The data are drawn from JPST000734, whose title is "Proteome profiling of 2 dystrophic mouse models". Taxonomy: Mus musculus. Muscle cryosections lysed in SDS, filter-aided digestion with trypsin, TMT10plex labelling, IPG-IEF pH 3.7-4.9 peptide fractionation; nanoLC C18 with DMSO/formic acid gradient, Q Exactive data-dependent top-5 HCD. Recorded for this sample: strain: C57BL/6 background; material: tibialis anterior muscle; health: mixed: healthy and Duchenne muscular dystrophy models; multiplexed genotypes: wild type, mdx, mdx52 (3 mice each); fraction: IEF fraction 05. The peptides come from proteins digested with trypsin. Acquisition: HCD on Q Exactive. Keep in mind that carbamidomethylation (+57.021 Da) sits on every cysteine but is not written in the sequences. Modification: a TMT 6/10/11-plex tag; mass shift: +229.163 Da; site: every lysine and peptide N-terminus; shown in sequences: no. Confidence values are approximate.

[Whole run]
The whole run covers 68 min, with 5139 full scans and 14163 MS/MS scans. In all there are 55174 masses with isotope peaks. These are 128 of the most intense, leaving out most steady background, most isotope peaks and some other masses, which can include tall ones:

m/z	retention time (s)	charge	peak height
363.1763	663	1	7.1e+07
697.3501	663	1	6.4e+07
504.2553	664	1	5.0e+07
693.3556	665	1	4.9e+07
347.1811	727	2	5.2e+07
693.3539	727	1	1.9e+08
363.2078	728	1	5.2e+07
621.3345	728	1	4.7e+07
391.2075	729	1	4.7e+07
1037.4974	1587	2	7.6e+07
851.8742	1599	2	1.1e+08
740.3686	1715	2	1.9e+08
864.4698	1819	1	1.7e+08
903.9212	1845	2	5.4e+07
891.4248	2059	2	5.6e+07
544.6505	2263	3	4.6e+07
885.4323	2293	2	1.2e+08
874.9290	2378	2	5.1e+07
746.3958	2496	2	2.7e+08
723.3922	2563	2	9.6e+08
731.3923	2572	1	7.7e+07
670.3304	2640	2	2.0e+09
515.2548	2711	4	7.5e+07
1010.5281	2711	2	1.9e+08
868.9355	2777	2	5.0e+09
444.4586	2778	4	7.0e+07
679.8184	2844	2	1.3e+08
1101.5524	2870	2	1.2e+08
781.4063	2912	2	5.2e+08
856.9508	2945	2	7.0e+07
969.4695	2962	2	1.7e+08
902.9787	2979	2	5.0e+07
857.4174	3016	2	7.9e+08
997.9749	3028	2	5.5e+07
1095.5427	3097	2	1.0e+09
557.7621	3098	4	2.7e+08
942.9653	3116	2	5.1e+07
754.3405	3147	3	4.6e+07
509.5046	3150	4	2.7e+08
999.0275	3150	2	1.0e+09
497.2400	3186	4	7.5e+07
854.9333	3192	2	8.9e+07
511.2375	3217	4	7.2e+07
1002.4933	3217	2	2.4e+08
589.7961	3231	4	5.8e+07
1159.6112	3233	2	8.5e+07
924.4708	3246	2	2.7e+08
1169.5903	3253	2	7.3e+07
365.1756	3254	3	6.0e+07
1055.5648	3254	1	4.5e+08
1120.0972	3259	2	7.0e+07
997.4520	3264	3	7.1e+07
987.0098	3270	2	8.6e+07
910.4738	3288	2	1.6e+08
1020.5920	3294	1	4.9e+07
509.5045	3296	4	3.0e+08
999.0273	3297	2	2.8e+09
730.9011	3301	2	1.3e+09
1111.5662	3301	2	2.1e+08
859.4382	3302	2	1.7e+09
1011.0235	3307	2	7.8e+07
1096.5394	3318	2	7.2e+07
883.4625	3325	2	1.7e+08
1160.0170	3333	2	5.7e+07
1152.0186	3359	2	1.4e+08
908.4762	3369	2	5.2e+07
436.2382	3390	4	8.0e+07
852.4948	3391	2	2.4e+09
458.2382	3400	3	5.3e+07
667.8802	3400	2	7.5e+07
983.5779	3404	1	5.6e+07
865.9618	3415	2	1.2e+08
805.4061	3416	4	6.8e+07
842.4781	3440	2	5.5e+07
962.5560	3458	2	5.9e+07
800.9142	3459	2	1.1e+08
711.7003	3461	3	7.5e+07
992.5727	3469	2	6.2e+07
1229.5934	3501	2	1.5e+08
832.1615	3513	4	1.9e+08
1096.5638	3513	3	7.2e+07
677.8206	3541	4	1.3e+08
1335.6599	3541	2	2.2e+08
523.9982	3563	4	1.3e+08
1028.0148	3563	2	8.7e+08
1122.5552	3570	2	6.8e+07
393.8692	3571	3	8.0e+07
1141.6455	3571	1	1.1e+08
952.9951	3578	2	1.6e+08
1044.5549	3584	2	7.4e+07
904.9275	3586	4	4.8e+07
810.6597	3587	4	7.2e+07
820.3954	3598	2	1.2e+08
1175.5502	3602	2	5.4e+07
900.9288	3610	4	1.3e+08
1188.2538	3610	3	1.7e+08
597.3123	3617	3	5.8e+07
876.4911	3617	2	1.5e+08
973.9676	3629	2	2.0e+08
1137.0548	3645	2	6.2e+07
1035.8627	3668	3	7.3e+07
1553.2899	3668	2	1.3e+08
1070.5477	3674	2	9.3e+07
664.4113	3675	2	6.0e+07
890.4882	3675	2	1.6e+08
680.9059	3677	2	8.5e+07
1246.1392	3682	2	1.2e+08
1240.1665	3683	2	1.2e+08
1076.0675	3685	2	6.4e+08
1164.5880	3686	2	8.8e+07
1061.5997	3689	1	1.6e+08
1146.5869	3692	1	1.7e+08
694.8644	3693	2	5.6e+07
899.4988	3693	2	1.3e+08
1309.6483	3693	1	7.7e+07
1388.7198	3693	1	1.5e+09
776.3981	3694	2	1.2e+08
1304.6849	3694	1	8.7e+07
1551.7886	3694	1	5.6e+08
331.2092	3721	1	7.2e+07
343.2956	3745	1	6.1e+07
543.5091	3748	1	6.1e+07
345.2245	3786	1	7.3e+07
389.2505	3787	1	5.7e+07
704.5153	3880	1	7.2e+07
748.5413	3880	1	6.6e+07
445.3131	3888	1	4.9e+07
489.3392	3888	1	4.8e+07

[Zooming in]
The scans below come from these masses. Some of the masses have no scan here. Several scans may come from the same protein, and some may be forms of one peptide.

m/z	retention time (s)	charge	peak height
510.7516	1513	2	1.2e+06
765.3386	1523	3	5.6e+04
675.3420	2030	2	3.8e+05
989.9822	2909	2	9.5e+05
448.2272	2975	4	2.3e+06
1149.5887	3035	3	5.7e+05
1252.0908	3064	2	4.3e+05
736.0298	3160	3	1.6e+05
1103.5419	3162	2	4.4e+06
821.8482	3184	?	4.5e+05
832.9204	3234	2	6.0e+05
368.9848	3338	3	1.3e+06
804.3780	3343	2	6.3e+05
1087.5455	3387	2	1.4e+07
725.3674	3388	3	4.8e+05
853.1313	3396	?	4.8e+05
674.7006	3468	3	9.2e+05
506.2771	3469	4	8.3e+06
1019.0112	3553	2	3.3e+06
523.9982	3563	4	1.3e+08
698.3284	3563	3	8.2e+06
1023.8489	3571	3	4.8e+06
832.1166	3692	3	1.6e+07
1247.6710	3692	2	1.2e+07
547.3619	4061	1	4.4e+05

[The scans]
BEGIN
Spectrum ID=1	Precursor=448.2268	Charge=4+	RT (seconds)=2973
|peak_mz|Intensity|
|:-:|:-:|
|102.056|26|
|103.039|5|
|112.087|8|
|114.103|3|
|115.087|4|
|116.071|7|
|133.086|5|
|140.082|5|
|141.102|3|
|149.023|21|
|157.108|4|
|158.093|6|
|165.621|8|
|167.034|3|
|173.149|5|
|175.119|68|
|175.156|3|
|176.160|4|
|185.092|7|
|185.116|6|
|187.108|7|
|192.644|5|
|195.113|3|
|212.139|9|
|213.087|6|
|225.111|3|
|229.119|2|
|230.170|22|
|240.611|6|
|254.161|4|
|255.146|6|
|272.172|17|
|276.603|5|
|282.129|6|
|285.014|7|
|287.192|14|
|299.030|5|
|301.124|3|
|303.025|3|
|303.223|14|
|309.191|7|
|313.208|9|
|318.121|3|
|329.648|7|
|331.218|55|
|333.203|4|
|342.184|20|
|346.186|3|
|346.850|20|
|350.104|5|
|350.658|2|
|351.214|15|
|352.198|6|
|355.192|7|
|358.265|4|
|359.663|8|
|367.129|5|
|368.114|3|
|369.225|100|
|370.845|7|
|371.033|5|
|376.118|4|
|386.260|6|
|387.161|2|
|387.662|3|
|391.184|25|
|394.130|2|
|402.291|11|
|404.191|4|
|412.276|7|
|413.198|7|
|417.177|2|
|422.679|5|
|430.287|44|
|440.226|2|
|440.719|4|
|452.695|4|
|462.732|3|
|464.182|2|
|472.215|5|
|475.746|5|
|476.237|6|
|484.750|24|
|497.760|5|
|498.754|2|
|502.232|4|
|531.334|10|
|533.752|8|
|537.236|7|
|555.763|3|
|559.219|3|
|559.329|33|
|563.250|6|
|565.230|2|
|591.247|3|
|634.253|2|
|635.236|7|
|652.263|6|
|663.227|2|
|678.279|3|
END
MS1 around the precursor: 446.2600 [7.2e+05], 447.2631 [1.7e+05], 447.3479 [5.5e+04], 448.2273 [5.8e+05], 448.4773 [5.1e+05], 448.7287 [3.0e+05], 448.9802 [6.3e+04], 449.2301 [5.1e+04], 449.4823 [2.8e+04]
Assigned peaks:
- imm(E), 102.056
- imm(R-NH3), 112.087
- y1-H2O, 157.108
- y1-NH3, 158.093
- y1, 175.119
- y3++, 185.116
- int. PP, 195.113
- int. VE, 229.119
- whole tag, 230.170
- y2-H2O, 254.161
- y2-NH3, 255.146
- y2, 272.172
- y5-H2O++, 301.124
- a1, 303.223
- b1, 331.218
- int. VPD[Cation:Ca], 350.104
- y6-H2O++, 350.658
- y3-H2O, 351.214
- y3-NH3, 352.198
- y6++, 359.663
- y3, 369.225
- a2, 402.291
- b2-H2O, 412.276
- y7++, 417.177
- b2, 430.287
- y8++, 452.695
- y9++, 502.232
- a3, 531.334
- b3, 559.329
Putative IDs:
1. TVELDVADVPDPPR with a calcium ion in place of two protons (+37.947 Da); the site is not settled 0.90
Protein: Titin (Ttn, A2ASS6)

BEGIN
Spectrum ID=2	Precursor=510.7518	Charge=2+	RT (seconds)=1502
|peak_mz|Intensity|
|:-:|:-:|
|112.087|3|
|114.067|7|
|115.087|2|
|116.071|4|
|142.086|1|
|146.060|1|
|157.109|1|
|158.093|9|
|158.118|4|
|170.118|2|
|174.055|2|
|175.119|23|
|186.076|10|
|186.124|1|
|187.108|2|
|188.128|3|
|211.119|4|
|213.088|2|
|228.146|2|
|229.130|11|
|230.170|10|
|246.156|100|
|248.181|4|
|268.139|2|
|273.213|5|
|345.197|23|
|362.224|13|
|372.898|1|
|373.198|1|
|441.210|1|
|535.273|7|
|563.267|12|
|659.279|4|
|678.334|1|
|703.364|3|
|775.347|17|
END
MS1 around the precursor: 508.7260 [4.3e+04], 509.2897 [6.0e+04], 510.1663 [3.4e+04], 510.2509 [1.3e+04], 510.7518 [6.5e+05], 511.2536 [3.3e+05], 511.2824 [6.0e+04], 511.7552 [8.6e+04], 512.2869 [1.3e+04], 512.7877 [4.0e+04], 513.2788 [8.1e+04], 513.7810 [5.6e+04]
Assigned peaks:
- imm(R-NH3), 112.087
- y1-H2O, 157.109
- y1-NH3, 158.093
- y1, 175.119
- y2-H2O, 228.146
- y2-NH3, 229.130
- whole tag, 230.170
- y2, 246.156
- b1, 345.197
- y6-NH3, 659.279
- b5, 775.347
Putative IDs:
1. DVM[Oxidation]D[Dehydrated]SAR 0.70
2. DVM[Oxidation]S[Dehydrated]DAR 0.10
3. another sequence or form 0.20
Protein: Proteasome adapter and scaffold protein ECM29 (Ecpas, Q6PDI5), if the peptide is right

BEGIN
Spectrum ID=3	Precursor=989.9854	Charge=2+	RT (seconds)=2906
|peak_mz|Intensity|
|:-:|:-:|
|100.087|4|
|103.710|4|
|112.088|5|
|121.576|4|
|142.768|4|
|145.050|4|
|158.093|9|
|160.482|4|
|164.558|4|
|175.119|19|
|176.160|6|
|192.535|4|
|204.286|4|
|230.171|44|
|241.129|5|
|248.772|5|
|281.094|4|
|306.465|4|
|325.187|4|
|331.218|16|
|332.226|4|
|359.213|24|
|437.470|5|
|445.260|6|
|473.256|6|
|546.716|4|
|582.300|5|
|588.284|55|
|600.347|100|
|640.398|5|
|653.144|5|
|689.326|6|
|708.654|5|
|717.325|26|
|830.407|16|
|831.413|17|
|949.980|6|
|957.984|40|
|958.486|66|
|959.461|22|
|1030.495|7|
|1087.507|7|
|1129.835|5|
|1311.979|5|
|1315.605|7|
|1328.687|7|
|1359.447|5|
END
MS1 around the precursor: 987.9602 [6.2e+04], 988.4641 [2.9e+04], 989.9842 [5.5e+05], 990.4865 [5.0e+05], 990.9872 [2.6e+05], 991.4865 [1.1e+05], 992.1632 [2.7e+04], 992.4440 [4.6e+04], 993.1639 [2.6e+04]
Assigned peaks:
- imm(R-NH3), 112.088
- y1-NH3, 158.093
- y1, 175.119
- whole tag, 230.171
- a1, 331.218
- b1, 359.213
- a2, 445.260
- b2, 473.256
- b3, 588.284
- y6-CH4SO, 600.347
- a4, 689.326
- b4, 717.325
- b5, 830.407
- precursor-CH4SO++, 957.984
- precursor-CH4SO++ isotope, 958.486
- b6, 959.461
- b7, 1030.495
- b8, 1087.507
- b10, 1315.605
Putative IDs:
1. ENDEIEAGIDGVVSM[Oxidation]R 0.99
Protein: Oxaloacetate tautomerase FAHD1, mitochondrial (Fahd1, Q8R0F8)

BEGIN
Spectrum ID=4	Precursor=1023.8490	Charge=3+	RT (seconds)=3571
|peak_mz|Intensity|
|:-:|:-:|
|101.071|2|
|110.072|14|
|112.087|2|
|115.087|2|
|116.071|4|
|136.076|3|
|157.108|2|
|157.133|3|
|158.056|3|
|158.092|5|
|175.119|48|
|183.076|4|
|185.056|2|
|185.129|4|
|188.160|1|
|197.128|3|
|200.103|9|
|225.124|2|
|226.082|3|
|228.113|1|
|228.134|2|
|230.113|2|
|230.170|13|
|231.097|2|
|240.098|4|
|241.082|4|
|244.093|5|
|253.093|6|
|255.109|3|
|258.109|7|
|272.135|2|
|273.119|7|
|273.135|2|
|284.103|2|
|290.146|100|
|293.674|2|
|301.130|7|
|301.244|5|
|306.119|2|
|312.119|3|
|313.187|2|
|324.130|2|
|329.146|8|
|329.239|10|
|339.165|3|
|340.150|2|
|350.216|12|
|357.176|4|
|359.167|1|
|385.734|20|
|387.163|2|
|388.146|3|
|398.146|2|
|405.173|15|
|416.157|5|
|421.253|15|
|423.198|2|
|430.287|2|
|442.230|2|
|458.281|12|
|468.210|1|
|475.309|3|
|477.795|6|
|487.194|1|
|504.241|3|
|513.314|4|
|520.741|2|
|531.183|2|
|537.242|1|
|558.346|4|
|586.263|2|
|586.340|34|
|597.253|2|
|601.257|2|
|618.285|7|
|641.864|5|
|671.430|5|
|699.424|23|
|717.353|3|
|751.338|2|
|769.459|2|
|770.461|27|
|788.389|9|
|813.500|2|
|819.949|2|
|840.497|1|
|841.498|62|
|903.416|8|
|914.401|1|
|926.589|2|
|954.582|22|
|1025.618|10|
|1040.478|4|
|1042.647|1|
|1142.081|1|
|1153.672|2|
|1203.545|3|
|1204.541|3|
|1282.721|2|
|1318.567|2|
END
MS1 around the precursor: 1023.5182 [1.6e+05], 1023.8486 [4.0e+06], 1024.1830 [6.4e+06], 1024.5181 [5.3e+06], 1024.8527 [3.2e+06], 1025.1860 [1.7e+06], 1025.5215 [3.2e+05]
Assigned peaks:
- imm(Q), 101.071
- imm(H), 110.072
- imm(R-NH3), 112.087
- imm(Y), 136.076
- y1-H2O, 157.108
- int. IA-CO, 157.133
- y1-NH3, 158.092
- y1, 175.119
- int. IA, 185.129
- int. AQ, 200.103
- int. NE-H2O, 226.082
- int. LN, 228.134
- int. EQ-CO, 230.113
- whole tag, 230.170
- int. EQ-H2O, 240.098
- int. NE, 244.093
- int. HD, 253.093
- int. EQ, 258.109
- y2-H2O, 272.135
- y2-NH3, 273.119
- y2, 290.146
- y5-NH3++, 301.130
- a1, 301.244
- int. QIA, 313.187
- int. HDA, 324.130
- int. AQE, 329.146
- b1, 329.239
- int. ELN-H2O, 339.165
- int. ELN, 357.176
- y3-H2O, 387.163
- y3-NH3, 388.146
- y3, 405.173
- int. DYH, 416.157
- int. HDAV, 423.198
- a2, 430.287
- int. EQIA, 442.230
- b2, 458.281
- int. YHDA, 487.194
- y4, 504.241
- y9++, 520.741
- int. DYHD, 531.183
- a3, 558.346
- b3, 586.340
- y5-NH3, 601.257
- y5, 618.285
- a4, 671.430
- b4, 699.424
- y6, 717.353
- b5, 770.461
- y7, 788.389
- a6, 813.500
- b6, 841.498
- y8, 903.416
- a7, 926.589
- b7, 954.582
- b8, 1025.618
- y9, 1040.478
- b9, 1153.672
- y10, 1203.545
- y10 isotope, 1204.541
- b10, 1282.721
- y11, 1318.567
Putative IDs:
1. VEQIAAIAQELNELDYHDAVNVN[Deamidated]DR 0.99
Protein: Alpha-actinin-2 (Actn2, Q9JI91)

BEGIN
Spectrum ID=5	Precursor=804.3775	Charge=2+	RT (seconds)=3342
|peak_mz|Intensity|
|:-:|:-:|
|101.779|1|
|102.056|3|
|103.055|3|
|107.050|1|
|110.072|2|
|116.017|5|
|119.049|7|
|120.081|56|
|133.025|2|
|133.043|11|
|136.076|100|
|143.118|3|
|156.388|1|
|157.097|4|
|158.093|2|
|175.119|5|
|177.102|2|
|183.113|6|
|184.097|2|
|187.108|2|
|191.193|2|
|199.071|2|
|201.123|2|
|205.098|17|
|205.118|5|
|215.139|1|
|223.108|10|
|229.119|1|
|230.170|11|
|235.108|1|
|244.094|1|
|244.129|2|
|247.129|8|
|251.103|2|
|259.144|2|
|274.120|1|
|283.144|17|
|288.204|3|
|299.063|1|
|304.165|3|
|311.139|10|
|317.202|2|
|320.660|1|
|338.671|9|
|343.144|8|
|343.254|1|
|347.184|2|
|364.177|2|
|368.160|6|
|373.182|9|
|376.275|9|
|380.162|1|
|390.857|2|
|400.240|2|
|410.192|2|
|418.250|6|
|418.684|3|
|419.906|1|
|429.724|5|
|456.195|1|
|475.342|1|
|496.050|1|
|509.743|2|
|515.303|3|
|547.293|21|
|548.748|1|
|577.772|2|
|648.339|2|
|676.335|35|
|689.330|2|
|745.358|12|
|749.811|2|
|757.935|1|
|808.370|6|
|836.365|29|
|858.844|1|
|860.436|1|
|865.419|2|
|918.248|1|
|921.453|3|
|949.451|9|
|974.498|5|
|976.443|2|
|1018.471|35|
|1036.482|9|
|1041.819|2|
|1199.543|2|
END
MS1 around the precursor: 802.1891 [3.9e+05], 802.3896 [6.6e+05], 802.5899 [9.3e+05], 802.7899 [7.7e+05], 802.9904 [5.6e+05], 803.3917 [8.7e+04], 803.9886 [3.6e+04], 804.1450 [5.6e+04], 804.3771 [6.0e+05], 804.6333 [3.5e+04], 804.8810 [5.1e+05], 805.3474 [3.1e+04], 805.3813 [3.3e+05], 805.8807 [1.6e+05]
Assigned peaks:
- imm(E), 102.056
- imm(F), 120.081
- imm(C(cam)), 133.043
- imm(Y), 136.076
- int. GV, 157.097
- int. FG-CO, 177.102
- int. LS-H2O, 183.113
- y2-H2O, 187.108
- int. LS, 201.123
- int. FG, 205.098
- y2, 205.118
- int. SY-CO, 223.108
- whole tag, 230.170
- y3-H2O, 244.129
- int. SY, 251.103
- int. CL, 274.120
- int. YF-CO, 283.144
- int. FGV, 304.165
- int. YF, 311.139
- b1, 317.202
- int. YFG, 368.160
- b2-H2O, 400.240
- b2, 418.250
- b3, 547.293
- a4, 648.339
- b4, 676.335
- a5, 808.370
- b5, 836.365
- a6, 921.453
- b6, 949.451
- b7-H2O, 1018.471
- b7, 1036.482
- b8, 1199.543
Putative IDs:
1. STEECLSYFGVS 0.99
Protein: Sarcoplasmic/endoplasmic reticulum calcium ATPase 1 (Atp2a1, Q8R429)

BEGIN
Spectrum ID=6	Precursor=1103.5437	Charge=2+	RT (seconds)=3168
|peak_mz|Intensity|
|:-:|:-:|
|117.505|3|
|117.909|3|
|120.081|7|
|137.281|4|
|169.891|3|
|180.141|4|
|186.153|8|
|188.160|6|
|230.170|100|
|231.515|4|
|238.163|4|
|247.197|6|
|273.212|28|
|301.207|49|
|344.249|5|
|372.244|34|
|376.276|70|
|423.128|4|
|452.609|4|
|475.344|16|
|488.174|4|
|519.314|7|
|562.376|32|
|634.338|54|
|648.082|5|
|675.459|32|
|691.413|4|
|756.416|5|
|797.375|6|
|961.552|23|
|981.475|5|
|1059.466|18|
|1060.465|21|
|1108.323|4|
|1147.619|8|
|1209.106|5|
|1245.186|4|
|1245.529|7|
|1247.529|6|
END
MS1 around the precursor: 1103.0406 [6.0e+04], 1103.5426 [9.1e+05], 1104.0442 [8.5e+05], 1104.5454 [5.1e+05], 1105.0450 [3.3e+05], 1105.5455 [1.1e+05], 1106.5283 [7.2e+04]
Assigned peaks:
- imm(F), 120.081
- whole tag, 230.170
- a1, 273.212
- b1, 301.207
- a2, 344.249
- b2, 372.244
- y1, 376.276
- y2, 475.344
- b3, 519.314
- y3, 562.376
- b4, 634.338
- y4, 675.459
- b5, 797.375
- y8, 961.552
- b7, 1059.466
- b7 isotope, 1060.465
- y10, 1147.619
- b9, 1245.529
Putative IDs:
1. AAFDM[Dioxidation]FDADGGGDISVK 0.90
Protein: Troponin C, skeletal muscle (Tnnc2, P20801)

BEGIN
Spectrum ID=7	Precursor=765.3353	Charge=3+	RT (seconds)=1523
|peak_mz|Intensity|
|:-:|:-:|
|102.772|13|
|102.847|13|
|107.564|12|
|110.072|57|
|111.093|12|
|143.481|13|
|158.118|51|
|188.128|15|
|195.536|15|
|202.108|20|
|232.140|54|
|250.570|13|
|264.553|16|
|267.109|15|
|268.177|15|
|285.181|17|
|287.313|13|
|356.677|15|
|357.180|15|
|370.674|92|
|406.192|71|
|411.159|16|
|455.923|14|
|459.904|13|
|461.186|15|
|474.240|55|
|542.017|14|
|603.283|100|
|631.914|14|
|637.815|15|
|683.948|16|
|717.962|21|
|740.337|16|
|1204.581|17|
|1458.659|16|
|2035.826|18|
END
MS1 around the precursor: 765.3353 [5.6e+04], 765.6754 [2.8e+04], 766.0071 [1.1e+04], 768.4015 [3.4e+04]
Assigned peaks:
- imm(H), 110.072
- y2, 232.140
- int. EH, 267.109
- b4++, 370.674
- b5++, 406.192
- b2, 474.240
- b3, 603.283
- b4, 740.337
Putative IDs:
1. EDEHAIYADENTNTDDGR 0.55
2. another sequence or form 0.45
Protein: Nuclear pore complex protein Nup153 (Nup153, E9Q3G8), if the peptide is right

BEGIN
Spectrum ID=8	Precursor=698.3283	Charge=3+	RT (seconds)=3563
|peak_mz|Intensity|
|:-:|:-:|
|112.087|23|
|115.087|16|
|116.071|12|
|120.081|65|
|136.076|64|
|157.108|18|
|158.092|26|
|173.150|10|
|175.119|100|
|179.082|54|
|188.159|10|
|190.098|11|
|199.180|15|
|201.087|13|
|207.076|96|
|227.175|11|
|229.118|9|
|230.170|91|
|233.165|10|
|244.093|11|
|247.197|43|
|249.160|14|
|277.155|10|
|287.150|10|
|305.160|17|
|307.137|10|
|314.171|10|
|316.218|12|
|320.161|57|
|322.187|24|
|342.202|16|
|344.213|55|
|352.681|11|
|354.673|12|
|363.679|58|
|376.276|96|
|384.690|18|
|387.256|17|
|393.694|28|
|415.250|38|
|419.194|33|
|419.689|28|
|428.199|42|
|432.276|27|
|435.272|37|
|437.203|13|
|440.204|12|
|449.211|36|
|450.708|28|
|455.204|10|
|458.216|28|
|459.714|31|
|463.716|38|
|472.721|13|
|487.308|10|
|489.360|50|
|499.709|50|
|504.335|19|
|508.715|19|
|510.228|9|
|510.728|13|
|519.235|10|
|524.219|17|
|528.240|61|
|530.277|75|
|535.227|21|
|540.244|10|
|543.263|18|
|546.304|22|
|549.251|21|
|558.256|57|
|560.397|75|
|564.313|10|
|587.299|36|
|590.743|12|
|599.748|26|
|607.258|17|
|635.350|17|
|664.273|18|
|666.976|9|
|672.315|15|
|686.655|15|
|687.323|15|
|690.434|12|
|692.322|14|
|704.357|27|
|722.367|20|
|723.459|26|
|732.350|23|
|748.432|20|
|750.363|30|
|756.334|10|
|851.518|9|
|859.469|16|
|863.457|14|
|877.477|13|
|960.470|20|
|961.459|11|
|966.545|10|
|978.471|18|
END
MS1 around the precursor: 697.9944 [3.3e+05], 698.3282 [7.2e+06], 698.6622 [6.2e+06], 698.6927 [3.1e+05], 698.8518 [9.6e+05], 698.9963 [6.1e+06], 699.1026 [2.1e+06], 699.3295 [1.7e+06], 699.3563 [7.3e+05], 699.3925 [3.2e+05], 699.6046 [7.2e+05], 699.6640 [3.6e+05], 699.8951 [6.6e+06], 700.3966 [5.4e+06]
Assigned peaks:
- imm(R-NH3), 112.087
- imm(F), 120.081
- imm(Y), 136.076
- y1-H2O, 157.108
- y1-NH3, 158.092
- y1, 175.119
- whole tag, 230.170
- int. ADG, 244.093
- y2-NH3, 305.160
- int. LAE, 314.171
- a1, 316.218
- y2, 322.187
- b1, 344.213
- a2, 387.256
- b2, 415.250
- y3, 435.272
- y7-H2O++, 449.211
- y7++, 458.216
- b3, 530.277
- y4-H2O, 546.304
- y9-H2O++, 549.251
- y9++, 558.256
- y4, 564.313
- b4, 587.299
- y10-NH3++, 607.258
- y5, 635.350
- y11++, 672.315
- precursor-H2O+++, 692.322
- a5, 722.367
- b5-H2O, 732.350
- y6, 748.432
- b5, 750.363
- b7-H2O, 960.470
- b7, 978.471
Putative IDs:
1. NADGYIDAEELAEIFR with a calcium ion in place of two protons (+37.947 Da) (unlocalised) 0.90
Protein: Troponin C, skeletal muscle (Tnnc2, P20801)

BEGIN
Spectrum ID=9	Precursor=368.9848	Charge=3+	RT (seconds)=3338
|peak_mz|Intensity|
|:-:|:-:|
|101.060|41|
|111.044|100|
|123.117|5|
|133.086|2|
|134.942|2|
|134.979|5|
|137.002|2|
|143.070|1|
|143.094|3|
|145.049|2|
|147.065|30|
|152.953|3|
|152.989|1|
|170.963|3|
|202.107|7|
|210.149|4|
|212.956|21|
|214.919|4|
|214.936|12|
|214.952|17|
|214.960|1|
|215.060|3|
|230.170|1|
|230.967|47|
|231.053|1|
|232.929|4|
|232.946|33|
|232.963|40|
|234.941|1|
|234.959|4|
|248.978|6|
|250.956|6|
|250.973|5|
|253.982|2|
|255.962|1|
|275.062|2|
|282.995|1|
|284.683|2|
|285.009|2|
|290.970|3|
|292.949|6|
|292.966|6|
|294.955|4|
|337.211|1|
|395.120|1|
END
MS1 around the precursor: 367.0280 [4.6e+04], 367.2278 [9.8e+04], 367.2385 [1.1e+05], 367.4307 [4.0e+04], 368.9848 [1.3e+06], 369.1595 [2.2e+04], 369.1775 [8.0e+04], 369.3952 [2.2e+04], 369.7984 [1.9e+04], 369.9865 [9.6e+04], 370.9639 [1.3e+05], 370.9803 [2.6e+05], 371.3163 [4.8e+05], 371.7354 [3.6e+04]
Assigned peaks: nothing assigned
Putative IDs: unassigned

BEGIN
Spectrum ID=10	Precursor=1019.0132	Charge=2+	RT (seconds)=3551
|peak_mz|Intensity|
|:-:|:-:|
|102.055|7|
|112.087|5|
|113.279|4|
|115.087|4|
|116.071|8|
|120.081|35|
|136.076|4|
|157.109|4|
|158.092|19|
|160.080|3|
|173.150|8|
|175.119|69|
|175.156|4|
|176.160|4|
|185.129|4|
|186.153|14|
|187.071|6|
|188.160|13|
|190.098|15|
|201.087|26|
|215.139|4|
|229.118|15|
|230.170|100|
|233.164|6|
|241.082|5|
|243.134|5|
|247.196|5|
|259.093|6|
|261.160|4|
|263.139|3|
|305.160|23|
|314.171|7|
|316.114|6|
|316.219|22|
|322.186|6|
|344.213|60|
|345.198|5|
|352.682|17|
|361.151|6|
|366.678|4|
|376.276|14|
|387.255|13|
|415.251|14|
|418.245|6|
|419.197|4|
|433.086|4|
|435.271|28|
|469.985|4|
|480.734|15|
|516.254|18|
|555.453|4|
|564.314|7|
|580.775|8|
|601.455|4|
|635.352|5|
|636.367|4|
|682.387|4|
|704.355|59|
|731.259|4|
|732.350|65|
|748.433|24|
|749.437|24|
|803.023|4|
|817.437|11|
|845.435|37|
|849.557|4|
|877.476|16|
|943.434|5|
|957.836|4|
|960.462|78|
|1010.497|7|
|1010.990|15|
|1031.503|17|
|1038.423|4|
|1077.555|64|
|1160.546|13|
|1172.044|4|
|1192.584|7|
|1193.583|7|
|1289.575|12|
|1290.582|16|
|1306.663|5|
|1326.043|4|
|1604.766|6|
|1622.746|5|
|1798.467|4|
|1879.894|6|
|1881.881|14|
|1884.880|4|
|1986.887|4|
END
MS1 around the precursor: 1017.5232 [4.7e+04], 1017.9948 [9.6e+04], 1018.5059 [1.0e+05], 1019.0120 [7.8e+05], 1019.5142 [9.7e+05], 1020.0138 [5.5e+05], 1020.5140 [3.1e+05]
Against scan 8, the neutral mass is about 55.95 Da lighter. Shared peaks include that scan's b1, b2, y1, y2, y3, y4, y5 and y6.
Assigned peaks:
- imm(E), 102.055
- imm(R-NH3), 112.087
- imm(F), 120.081
- imm(Y), 136.076
- y1-H2O, 157.109
- y1-NH3, 158.092
- y1, 175.119
- int. LA, 185.129
- int. DA, 187.071
- int. AE, 201.087
- int. EL-CO, 215.139
- int. ID, 229.118
- whole tag, 230.170
- int. IF-CO, 233.164
- int. EE-H2O, 241.082
- int. EL, 243.134
- int. EE, 259.093
- int. IF, 261.160
- y2-NH3, 305.160
- int. ELA, 314.171
- int. DAE, 316.114
- a1, 316.219
- y2, 322.186
- b1, 344.213
- a2, 387.255
- b2, 415.251
- y3-NH3, 418.245
- y3, 435.271
- y4, 564.314
- y5, 635.352
- a5, 704.355
- b5, 732.350
- y6, 748.433
- a6, 817.437
- b6, 845.435
- y7, 877.476
- b7-NH3, 943.434
- b7, 960.462
- precursor-NH3++, 1010.497
- precursor-NH3++ isotope, 1010.990
- b8, 1031.503
- y9, 1077.555
- b9, 1160.546
- y10, 1192.584
- y10 isotope, 1193.583
- b10, 1289.575
- b10 isotope, 1290.582
- y14-H2O, 1604.766
Putative IDs:
1. NAD[Dehydrated]GYIDAEELAEIFR 0.85
2. another sequence or form 0.15
Protein: Troponin C, skeletal muscle (Tnnc2, P20801)

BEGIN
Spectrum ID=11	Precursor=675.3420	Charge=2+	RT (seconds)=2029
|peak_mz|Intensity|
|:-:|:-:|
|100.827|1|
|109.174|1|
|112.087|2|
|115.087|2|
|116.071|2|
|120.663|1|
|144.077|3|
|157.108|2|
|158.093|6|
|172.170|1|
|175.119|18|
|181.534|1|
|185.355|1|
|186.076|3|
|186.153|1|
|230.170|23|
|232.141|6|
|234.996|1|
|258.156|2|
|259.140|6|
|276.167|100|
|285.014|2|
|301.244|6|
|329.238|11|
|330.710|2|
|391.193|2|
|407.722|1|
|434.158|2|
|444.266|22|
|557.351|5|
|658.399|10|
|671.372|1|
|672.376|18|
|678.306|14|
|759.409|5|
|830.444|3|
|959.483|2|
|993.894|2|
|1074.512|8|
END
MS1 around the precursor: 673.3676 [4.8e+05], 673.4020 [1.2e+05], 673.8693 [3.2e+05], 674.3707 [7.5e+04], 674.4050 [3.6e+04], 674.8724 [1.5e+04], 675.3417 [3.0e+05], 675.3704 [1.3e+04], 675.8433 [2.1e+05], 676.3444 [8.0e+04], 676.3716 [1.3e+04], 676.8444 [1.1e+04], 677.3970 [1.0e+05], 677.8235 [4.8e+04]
Assigned peaks:
- imm(R-NH3), 112.087
- y1-H2O, 157.108
- y1-NH3, 158.093
- y1, 175.119
- whole tag, 230.170
- y2-H2O, 258.156
- y2-NH3, 259.140
- y2, 276.167
- a1, 301.244
- b1, 329.238
- y3, 391.193
- b2, 444.266
- b3, 557.351
- b4, 672.376
- y6, 678.306
- b5, 759.409
- b6, 830.444
- b7, 959.483
- b8, 1074.512
Putative IDs:
1. VDLDSAEDTR 0.99
Protein: DENN domain-containing protein 4C (Dennd4c, A6H8H2)

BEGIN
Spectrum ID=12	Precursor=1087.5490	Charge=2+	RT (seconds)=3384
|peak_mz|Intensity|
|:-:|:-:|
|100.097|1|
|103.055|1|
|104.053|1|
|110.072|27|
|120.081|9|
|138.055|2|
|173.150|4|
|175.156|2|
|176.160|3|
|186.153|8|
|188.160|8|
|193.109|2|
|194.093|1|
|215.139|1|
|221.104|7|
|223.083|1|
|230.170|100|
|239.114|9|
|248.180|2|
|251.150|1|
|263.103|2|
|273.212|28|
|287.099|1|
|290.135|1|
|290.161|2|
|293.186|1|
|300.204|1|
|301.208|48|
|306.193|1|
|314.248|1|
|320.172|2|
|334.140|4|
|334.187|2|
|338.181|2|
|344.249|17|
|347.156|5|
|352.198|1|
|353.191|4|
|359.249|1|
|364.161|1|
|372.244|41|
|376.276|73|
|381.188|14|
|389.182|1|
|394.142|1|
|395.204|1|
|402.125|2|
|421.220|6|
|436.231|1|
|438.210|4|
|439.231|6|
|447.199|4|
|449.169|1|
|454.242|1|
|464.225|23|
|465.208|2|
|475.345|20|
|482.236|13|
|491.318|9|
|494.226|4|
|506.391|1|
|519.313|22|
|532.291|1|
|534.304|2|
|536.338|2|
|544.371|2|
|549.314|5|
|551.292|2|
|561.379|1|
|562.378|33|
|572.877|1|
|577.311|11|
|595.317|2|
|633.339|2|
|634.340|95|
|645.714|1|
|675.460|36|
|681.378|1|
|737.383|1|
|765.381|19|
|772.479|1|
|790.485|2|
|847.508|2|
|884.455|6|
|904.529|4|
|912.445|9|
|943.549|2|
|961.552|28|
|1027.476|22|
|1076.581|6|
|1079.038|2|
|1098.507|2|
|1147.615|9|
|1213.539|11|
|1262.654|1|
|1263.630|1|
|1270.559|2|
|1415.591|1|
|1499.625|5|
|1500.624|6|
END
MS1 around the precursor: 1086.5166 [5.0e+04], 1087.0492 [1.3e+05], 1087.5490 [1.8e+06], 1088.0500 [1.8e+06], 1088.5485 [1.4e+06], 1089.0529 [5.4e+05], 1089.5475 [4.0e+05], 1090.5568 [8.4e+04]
Compared with scan 6, the neutral mass is about 31.99 Da lighter. Recurring here: scan 6's b3, b4, y1, y2, y3, y4, y8 and y10. Moved by the same mass: scan 6's b5 to 765.381, b7 to 1027.476, b9 to 1213.539.
Assigned peaks:
- imm(M), 104.053
- imm(F), 120.081
- whole tag, 230.170
- int. FD, 263.103
- a1, 273.212
- int. DGGG, 287.099
- b1, 301.208
- int. AFD, 334.140
- a2, 344.249
- y1-NH3, 359.249
- b2, 372.244
- y1, 376.276
- int. FDM, 394.142
- int. FDAD, 449.169
- y2, 475.345
- a3, 491.318
- b3, 519.313
- y3-H2O, 544.371
- y3, 562.378
- b4, 634.340
- y4, 675.460
- a5, 737.383
- b5, 765.381
- y5-H2O, 772.479
- y5, 790.485
- y6, 847.508
- a6, 884.455
- y7, 904.529
- b6, 912.445
- y8-H2O, 943.549
- y8, 961.552
- b7, 1027.476
- y9, 1076.581
- precursor-NH3++, 1079.038
- b8, 1098.507
- y10, 1147.615
- b9, 1213.539
- y11, 1262.654
- b10, 1270.559
- b13, 1499.625
- b13 isotope, 1500.624
Putative IDs:
1. AAFDMFDADGGGDISVK 0.99
Protein: Troponin C, skeletal muscle (Tnnc2, P20801)

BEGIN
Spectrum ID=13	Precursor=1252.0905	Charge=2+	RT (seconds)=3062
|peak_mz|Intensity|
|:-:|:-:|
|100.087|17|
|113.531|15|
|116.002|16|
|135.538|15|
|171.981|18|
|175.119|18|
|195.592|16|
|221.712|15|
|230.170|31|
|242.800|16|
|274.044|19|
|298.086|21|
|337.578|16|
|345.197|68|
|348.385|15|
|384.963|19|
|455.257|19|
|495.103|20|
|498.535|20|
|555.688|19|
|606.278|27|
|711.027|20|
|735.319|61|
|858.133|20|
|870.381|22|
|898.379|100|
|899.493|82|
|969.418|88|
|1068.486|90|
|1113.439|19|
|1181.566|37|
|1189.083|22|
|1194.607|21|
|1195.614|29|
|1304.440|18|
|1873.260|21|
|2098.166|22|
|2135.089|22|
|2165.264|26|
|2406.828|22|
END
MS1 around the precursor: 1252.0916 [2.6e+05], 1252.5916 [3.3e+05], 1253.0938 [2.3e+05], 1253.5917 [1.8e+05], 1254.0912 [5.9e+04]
Assigned peaks:
- y1, 175.119
- whole tag, 230.170
- b1, 345.197
- b3, 606.278
- b4, 735.319
- a5, 870.381
- b5, 898.379
- y9-CH4SO, 899.493
- b6, 969.418
- b7, 1068.486
- b8, 1181.566
Putative IDs:
1. DCTEYAVLPM[Oxidation]DGATLAEVM[Oxidation]R 0.90
Protein: Clustered mitochondria protein homolog (Cluh, Q5SW19)

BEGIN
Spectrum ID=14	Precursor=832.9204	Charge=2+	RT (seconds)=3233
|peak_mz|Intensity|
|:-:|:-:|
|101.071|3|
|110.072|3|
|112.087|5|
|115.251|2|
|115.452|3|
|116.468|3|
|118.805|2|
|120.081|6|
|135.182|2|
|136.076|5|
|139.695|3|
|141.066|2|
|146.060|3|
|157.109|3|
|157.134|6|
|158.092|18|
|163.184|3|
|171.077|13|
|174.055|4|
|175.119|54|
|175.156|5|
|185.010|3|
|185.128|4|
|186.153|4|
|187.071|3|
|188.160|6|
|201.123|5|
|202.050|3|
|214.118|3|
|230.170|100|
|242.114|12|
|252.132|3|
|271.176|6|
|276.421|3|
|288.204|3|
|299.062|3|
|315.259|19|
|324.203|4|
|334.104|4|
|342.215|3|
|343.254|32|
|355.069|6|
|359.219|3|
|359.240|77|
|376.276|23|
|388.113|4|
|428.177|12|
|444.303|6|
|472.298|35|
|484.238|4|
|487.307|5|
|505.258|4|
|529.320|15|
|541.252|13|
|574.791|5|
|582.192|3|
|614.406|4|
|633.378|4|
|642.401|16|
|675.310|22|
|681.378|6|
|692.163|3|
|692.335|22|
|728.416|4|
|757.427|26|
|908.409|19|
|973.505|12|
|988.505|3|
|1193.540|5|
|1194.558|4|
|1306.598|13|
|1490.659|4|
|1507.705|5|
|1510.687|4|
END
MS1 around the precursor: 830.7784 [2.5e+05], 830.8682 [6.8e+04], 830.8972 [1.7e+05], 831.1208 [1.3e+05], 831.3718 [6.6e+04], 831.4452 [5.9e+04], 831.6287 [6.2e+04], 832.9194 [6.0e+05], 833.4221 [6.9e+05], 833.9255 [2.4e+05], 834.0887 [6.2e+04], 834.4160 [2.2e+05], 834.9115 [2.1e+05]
Assigned peaks:
- imm(R-NH3), 112.087
- y1-H2O, 157.109
- int. AL-CO, 157.134
- y1-NH3, 158.092
- y1, 175.119
- int. AL, 185.128
- int. EG, 187.071
- whole tag, 230.170
- y2-NH3, 271.176
- y2, 288.204
- a1, 315.259
- int. DW[Dioxidation], 334.104
- y3-NH3, 342.215
- b1, 343.254
- y3, 359.240
- a2, 444.303
- b2, 472.298
- b3, 529.320
- a4, 614.406
- b4, 642.401
- y5-NH3, 675.310
- y5, 692.335
- b5, 757.427
- y7, 908.409
- b7, 973.505
- y10, 1193.540
- b9, 1306.598
Putative IDs:
1. LEGLDTDW[Dioxidation]DALR 0.90
Protein: Spectrin beta chain, erythrocytic (Sptb, P15508)

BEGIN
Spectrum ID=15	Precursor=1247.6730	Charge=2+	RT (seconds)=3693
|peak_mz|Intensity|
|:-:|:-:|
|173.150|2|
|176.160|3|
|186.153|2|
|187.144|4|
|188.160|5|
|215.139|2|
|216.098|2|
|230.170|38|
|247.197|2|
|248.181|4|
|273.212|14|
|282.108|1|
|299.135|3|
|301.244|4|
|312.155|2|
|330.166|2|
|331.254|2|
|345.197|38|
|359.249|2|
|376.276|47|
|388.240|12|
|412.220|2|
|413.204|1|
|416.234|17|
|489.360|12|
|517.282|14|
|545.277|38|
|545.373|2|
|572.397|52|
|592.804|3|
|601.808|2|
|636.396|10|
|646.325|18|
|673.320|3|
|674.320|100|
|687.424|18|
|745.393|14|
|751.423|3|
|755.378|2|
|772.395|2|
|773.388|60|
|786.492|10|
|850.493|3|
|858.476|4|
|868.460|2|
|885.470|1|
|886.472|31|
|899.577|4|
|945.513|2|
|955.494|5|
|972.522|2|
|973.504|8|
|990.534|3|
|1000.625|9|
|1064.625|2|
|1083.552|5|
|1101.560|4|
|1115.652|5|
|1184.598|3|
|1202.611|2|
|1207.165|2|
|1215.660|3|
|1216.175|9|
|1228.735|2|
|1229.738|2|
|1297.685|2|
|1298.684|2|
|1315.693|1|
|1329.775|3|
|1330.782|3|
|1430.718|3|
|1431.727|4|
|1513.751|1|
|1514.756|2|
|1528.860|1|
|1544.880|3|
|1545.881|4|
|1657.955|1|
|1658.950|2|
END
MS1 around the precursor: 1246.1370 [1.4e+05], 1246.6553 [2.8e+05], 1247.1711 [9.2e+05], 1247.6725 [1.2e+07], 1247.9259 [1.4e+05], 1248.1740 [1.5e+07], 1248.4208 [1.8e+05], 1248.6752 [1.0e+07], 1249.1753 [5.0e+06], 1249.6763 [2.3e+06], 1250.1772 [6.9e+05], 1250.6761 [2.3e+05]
Assigned peaks:
- int. TI-CO, 187.144
- int. TI, 215.139
- int. SQ, 216.098
- whole tag, 230.170
- int. TID-H2O, 312.155
- int. TID, 330.166
- b1, 345.197
- y1-NH3, 359.249
- y1, 376.276
- a2, 388.240
- b2, 416.234
- y2, 489.360
- a3, 517.282
- b3, 545.277
- y3-CH4SO, 572.397
- y3, 636.396
- a4, 646.325
- b4, 674.320
- y4-CH4SO, 687.424
- a5, 745.393
- y4, 751.423
- b5-H2O, 755.378
- b5, 773.388
- y5-CH4SO, 786.492
- y5, 850.493
- a6, 858.476
- b6-H2O, 868.460
- b6, 886.472
- y6-CH4SO, 899.577
- a7, 945.513
- b7-H2O, 955.494
- b7, 973.504
- y7-CH4SO, 1000.625
- y7, 1064.625
- b8-H2O, 1083.552
- b8, 1101.560
- y8-CH4SO, 1115.652
- b9-H2O, 1184.598
- b9, 1202.611
- y9-CH4SO, 1228.735
- y9-CH4SO isotope, 1229.738
- b10-H2O, 1297.685
- b10-H2O isotope, 1298.684
- b10, 1315.693
- y10-CH4SO, 1329.775
- y10-CH4SO isotope, 1330.782
- b11, 1430.718
- b11 isotope, 1431.727
- b12-H2O, 1513.751
- b12-NH3, 1514.756
- y12-CH4SO, 1544.880
- y12-CH4SO isotope, 1545.881
- y13-CH4SO, 1657.955
- y13-CH4SO isotope, 1658.950
Putative IDs:
1. DAEEVISQTIDTIVDM[Oxidation]IK 0.99
Protein: Collagen alpha-1(VI) chain (Col6a1, Q04857)

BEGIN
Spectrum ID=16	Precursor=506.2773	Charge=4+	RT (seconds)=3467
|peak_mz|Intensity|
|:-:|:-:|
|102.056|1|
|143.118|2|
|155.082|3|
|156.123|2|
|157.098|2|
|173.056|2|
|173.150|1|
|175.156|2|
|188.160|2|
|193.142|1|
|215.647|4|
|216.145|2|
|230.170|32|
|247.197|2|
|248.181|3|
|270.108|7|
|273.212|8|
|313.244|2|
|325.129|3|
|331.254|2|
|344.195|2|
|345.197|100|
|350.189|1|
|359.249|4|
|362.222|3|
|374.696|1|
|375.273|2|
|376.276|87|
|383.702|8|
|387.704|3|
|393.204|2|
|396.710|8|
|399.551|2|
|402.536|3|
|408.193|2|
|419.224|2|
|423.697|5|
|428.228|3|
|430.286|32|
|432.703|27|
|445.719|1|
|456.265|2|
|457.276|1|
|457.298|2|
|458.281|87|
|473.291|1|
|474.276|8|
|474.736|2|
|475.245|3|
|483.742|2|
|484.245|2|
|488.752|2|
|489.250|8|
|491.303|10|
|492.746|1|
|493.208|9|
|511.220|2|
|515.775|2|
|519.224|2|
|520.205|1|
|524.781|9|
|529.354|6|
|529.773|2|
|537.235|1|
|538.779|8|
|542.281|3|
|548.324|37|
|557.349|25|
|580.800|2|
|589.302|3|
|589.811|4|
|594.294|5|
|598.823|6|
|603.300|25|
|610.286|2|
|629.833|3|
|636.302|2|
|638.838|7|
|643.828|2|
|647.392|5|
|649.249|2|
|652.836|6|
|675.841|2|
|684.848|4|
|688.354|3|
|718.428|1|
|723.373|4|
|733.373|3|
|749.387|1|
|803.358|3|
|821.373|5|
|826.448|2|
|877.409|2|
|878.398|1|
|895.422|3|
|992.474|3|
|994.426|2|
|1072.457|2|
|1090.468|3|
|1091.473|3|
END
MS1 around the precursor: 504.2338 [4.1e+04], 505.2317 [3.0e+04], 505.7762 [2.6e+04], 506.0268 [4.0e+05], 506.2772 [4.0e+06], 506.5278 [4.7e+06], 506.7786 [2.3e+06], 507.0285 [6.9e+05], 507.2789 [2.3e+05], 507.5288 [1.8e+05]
Assigned peaks:
- int. PG, 155.082
- int. VG, 157.098
- int. GD, 173.056
- whole tag, 230.170
- int. PGD, 270.108
- b1, 345.197
- y1-NH3, 359.249
- y1, 376.276
- a2, 430.286
- b2, 458.281
- y2-H2O, 473.291
- y2-NH3, 474.276
- y7-H2O++, 483.742
- y7-H2O++ isotope, 484.245
- y2, 491.303
- y7++, 492.746
- a3, 529.354
- y8++, 542.281
- y3, 548.324
- b3, 557.349
- y9++, 598.823
- y4, 647.392
- int. PGDIVE[Cation:Ca], 649.249
- y11-H2O++, 675.841
- y11++, 684.848
- y5, 718.428
- y12++, 733.373
- b6, 826.448
Putative IDs:
1. DIVPGDIVEVAVGDK + a calcium ion in place of two protons (+37.947 Da) (site open) 0.90
Protein: Sarcoplasmic/endoplasmic reticulum calcium ATPase 1 (Atp2a1, Q8R429) (or a close relative)

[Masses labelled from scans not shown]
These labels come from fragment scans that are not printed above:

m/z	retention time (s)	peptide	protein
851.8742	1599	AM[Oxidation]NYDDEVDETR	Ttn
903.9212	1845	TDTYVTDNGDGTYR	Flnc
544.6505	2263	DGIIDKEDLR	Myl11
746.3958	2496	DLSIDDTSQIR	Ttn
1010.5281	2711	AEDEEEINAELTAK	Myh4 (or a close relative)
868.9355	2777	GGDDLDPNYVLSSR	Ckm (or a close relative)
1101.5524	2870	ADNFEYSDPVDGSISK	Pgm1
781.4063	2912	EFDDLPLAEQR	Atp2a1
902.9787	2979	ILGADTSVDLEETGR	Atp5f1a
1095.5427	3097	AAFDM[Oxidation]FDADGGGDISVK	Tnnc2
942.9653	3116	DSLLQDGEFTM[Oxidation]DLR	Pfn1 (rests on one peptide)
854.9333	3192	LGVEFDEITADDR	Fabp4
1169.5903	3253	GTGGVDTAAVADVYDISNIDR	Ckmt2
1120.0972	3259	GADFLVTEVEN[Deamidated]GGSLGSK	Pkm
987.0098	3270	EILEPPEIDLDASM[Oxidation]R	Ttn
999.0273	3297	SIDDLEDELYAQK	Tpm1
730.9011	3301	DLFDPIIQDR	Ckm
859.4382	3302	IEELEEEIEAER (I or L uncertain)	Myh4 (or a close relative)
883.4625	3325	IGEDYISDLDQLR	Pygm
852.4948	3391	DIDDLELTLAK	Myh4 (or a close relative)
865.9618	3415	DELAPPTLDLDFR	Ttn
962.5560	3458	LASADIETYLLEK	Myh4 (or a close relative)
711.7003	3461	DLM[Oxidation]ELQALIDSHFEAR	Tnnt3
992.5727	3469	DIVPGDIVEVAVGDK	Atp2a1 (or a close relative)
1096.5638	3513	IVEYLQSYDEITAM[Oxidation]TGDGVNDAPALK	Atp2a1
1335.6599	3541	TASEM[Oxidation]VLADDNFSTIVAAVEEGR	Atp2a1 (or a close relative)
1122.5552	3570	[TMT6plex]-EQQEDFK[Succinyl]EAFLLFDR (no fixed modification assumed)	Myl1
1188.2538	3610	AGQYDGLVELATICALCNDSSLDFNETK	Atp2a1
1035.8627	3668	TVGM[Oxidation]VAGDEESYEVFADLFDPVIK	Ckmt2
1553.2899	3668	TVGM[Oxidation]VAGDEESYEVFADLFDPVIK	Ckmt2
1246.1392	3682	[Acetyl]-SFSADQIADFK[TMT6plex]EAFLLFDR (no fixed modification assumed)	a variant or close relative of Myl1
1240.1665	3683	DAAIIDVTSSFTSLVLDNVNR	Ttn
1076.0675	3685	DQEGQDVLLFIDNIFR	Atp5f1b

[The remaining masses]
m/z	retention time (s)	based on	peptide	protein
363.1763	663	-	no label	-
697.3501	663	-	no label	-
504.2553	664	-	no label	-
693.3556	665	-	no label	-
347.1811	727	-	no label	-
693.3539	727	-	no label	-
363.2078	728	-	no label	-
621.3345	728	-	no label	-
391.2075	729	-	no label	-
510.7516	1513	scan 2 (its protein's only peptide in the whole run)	DVM[Oxidation]D[Dehydrated]SAR (uncertain)	Ecpas, if the peptide is right (rests on one peptide)
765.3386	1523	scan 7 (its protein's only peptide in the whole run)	EDEHAIYADENTNTDDGR (uncertain)	Nup153, if the peptide is right (rests on one peptide)
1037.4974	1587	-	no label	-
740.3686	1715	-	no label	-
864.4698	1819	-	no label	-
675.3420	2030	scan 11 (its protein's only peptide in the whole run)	VDLDSAEDTR	Dennd4c (rests on one peptide)
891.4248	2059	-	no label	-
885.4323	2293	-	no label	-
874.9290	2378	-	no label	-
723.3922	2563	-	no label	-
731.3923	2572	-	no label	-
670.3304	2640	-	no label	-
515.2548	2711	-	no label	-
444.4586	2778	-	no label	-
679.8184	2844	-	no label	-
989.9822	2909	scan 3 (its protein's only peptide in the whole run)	ENDEIEAGIDGVVSM[Oxidation]R	Fahd1 (rests on one peptide)
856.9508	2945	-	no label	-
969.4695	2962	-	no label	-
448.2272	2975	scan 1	TVELDVADVPDPPR, carrying a calcium ion in place of two protons (+37.947 Da) at an undetermined site	Ttn
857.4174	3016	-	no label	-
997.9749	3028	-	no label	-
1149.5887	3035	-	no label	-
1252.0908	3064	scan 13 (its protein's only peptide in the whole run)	DCTEYAVLPM[Oxidation]DGATLAEVM[Oxidation]R	Cluh (rests on one peptide)
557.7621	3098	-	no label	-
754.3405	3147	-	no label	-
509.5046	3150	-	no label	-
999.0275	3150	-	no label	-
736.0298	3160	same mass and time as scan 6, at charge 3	AAFDM[Dioxidation]FDADGGGDISVK	Tnnc2
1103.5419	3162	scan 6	AAFDM[Dioxidation]FDADGGGDISVK	Tnnc2
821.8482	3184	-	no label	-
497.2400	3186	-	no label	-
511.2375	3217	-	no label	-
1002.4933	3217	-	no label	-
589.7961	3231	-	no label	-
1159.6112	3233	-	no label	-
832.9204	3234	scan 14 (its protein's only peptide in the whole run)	LEGLDTDW[Dioxidation]DALR	Sptb (rests on one peptide)
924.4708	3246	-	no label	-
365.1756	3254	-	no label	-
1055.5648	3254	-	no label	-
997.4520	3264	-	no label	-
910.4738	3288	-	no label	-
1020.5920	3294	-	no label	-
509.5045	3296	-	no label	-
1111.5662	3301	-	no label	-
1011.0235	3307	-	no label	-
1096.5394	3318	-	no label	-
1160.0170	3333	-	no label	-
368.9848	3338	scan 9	no label	-
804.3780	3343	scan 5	STEECLSYFGVS	Atp2a1
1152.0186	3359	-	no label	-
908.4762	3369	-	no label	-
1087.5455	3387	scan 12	AAFDMFDADGGGDISVK	Tnnc2
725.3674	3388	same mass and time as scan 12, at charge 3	AAFDMFDADGGGDISVK	Tnnc2
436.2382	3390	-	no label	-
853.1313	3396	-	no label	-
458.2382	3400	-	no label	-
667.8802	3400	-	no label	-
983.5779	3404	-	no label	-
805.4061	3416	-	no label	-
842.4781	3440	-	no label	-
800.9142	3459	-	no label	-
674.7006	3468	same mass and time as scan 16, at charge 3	DIVPGDIVEVAVGDK + a calcium ion in place of two protons (+37.947 Da) (site open)	Atp2a1 (or a close relative)
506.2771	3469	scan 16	DIVPGDIVEVAVGDK with a calcium ion in place of two protons (+37.947 Da); the site is not settled	Atp2a1 (or a close relative)
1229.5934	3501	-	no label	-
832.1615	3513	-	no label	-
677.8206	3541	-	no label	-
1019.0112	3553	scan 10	NAD[Dehydrated]GYIDAEELAEIFR	Tnnc2
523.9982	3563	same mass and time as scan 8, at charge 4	NADGYIDAEELAEIFR plus a calcium ion in place of two protons (+37.947 Da), site not determined	Tnnc2
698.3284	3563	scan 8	NADGYIDAEELAEIFR with a calcium ion in place of two protons (+37.947 Da); the site is not settled	Tnnc2
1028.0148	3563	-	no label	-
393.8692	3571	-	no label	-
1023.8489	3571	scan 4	VEQIAAIAQELNELDYHDAVNVN[Deamidated]DR	Actn2
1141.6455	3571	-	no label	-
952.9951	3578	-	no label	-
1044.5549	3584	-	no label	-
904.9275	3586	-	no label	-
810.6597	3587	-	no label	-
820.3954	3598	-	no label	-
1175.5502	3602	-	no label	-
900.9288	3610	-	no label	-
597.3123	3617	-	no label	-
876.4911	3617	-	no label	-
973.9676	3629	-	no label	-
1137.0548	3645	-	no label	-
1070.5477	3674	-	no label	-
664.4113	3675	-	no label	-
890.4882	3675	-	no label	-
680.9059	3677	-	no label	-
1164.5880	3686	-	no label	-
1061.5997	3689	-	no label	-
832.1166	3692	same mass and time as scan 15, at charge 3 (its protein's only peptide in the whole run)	DAEEVISQTIDTIVDM[Oxidation]IK	Col6a1 (rests on one peptide)
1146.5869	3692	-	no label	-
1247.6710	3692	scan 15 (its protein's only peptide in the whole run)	DAEEVISQTIDTIVDM[Oxidation]IK	Col6a1 (rests on one peptide)
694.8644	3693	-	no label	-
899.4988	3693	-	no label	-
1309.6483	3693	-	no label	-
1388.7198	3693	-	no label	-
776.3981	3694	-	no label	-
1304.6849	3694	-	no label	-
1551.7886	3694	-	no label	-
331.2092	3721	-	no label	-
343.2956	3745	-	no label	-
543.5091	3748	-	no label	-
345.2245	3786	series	probably a PEG-type polymer or detergent, one of a series with steps of C2H4O	-
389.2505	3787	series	probably a PEG-type polymer or detergent, one of a series with steps of C2H4O	-
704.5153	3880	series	probably a PEG-type polymer or detergent, one of a series with steps of C2H4O	-
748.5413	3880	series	probably a PEG-type polymer or detergent, one of a series with steps of C2H4O	-
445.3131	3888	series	probably a PEG-type polymer or detergent, one of a series with steps of C2H4O	-
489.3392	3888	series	probably a PEG-type polymer or detergent, one of a series with steps of C2H4O	-
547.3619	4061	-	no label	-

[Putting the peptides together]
- Scans 5 and 16: 2 peptides of Sarcoplasmic/endoplasmic reticulum calcium ATPase 1 (Atp2a1, Q8R429). These scans cover residues 8-19 and 144-158 of its 994 residues. 1 of the peptides could also come from a close relative.
- Scans 6, 8, 10 and 12: 2 peptides of Troponin C, skeletal muscle (Tnnc2, P20801). These scans cover residues 22-38 and 106-121 of its 160 residues.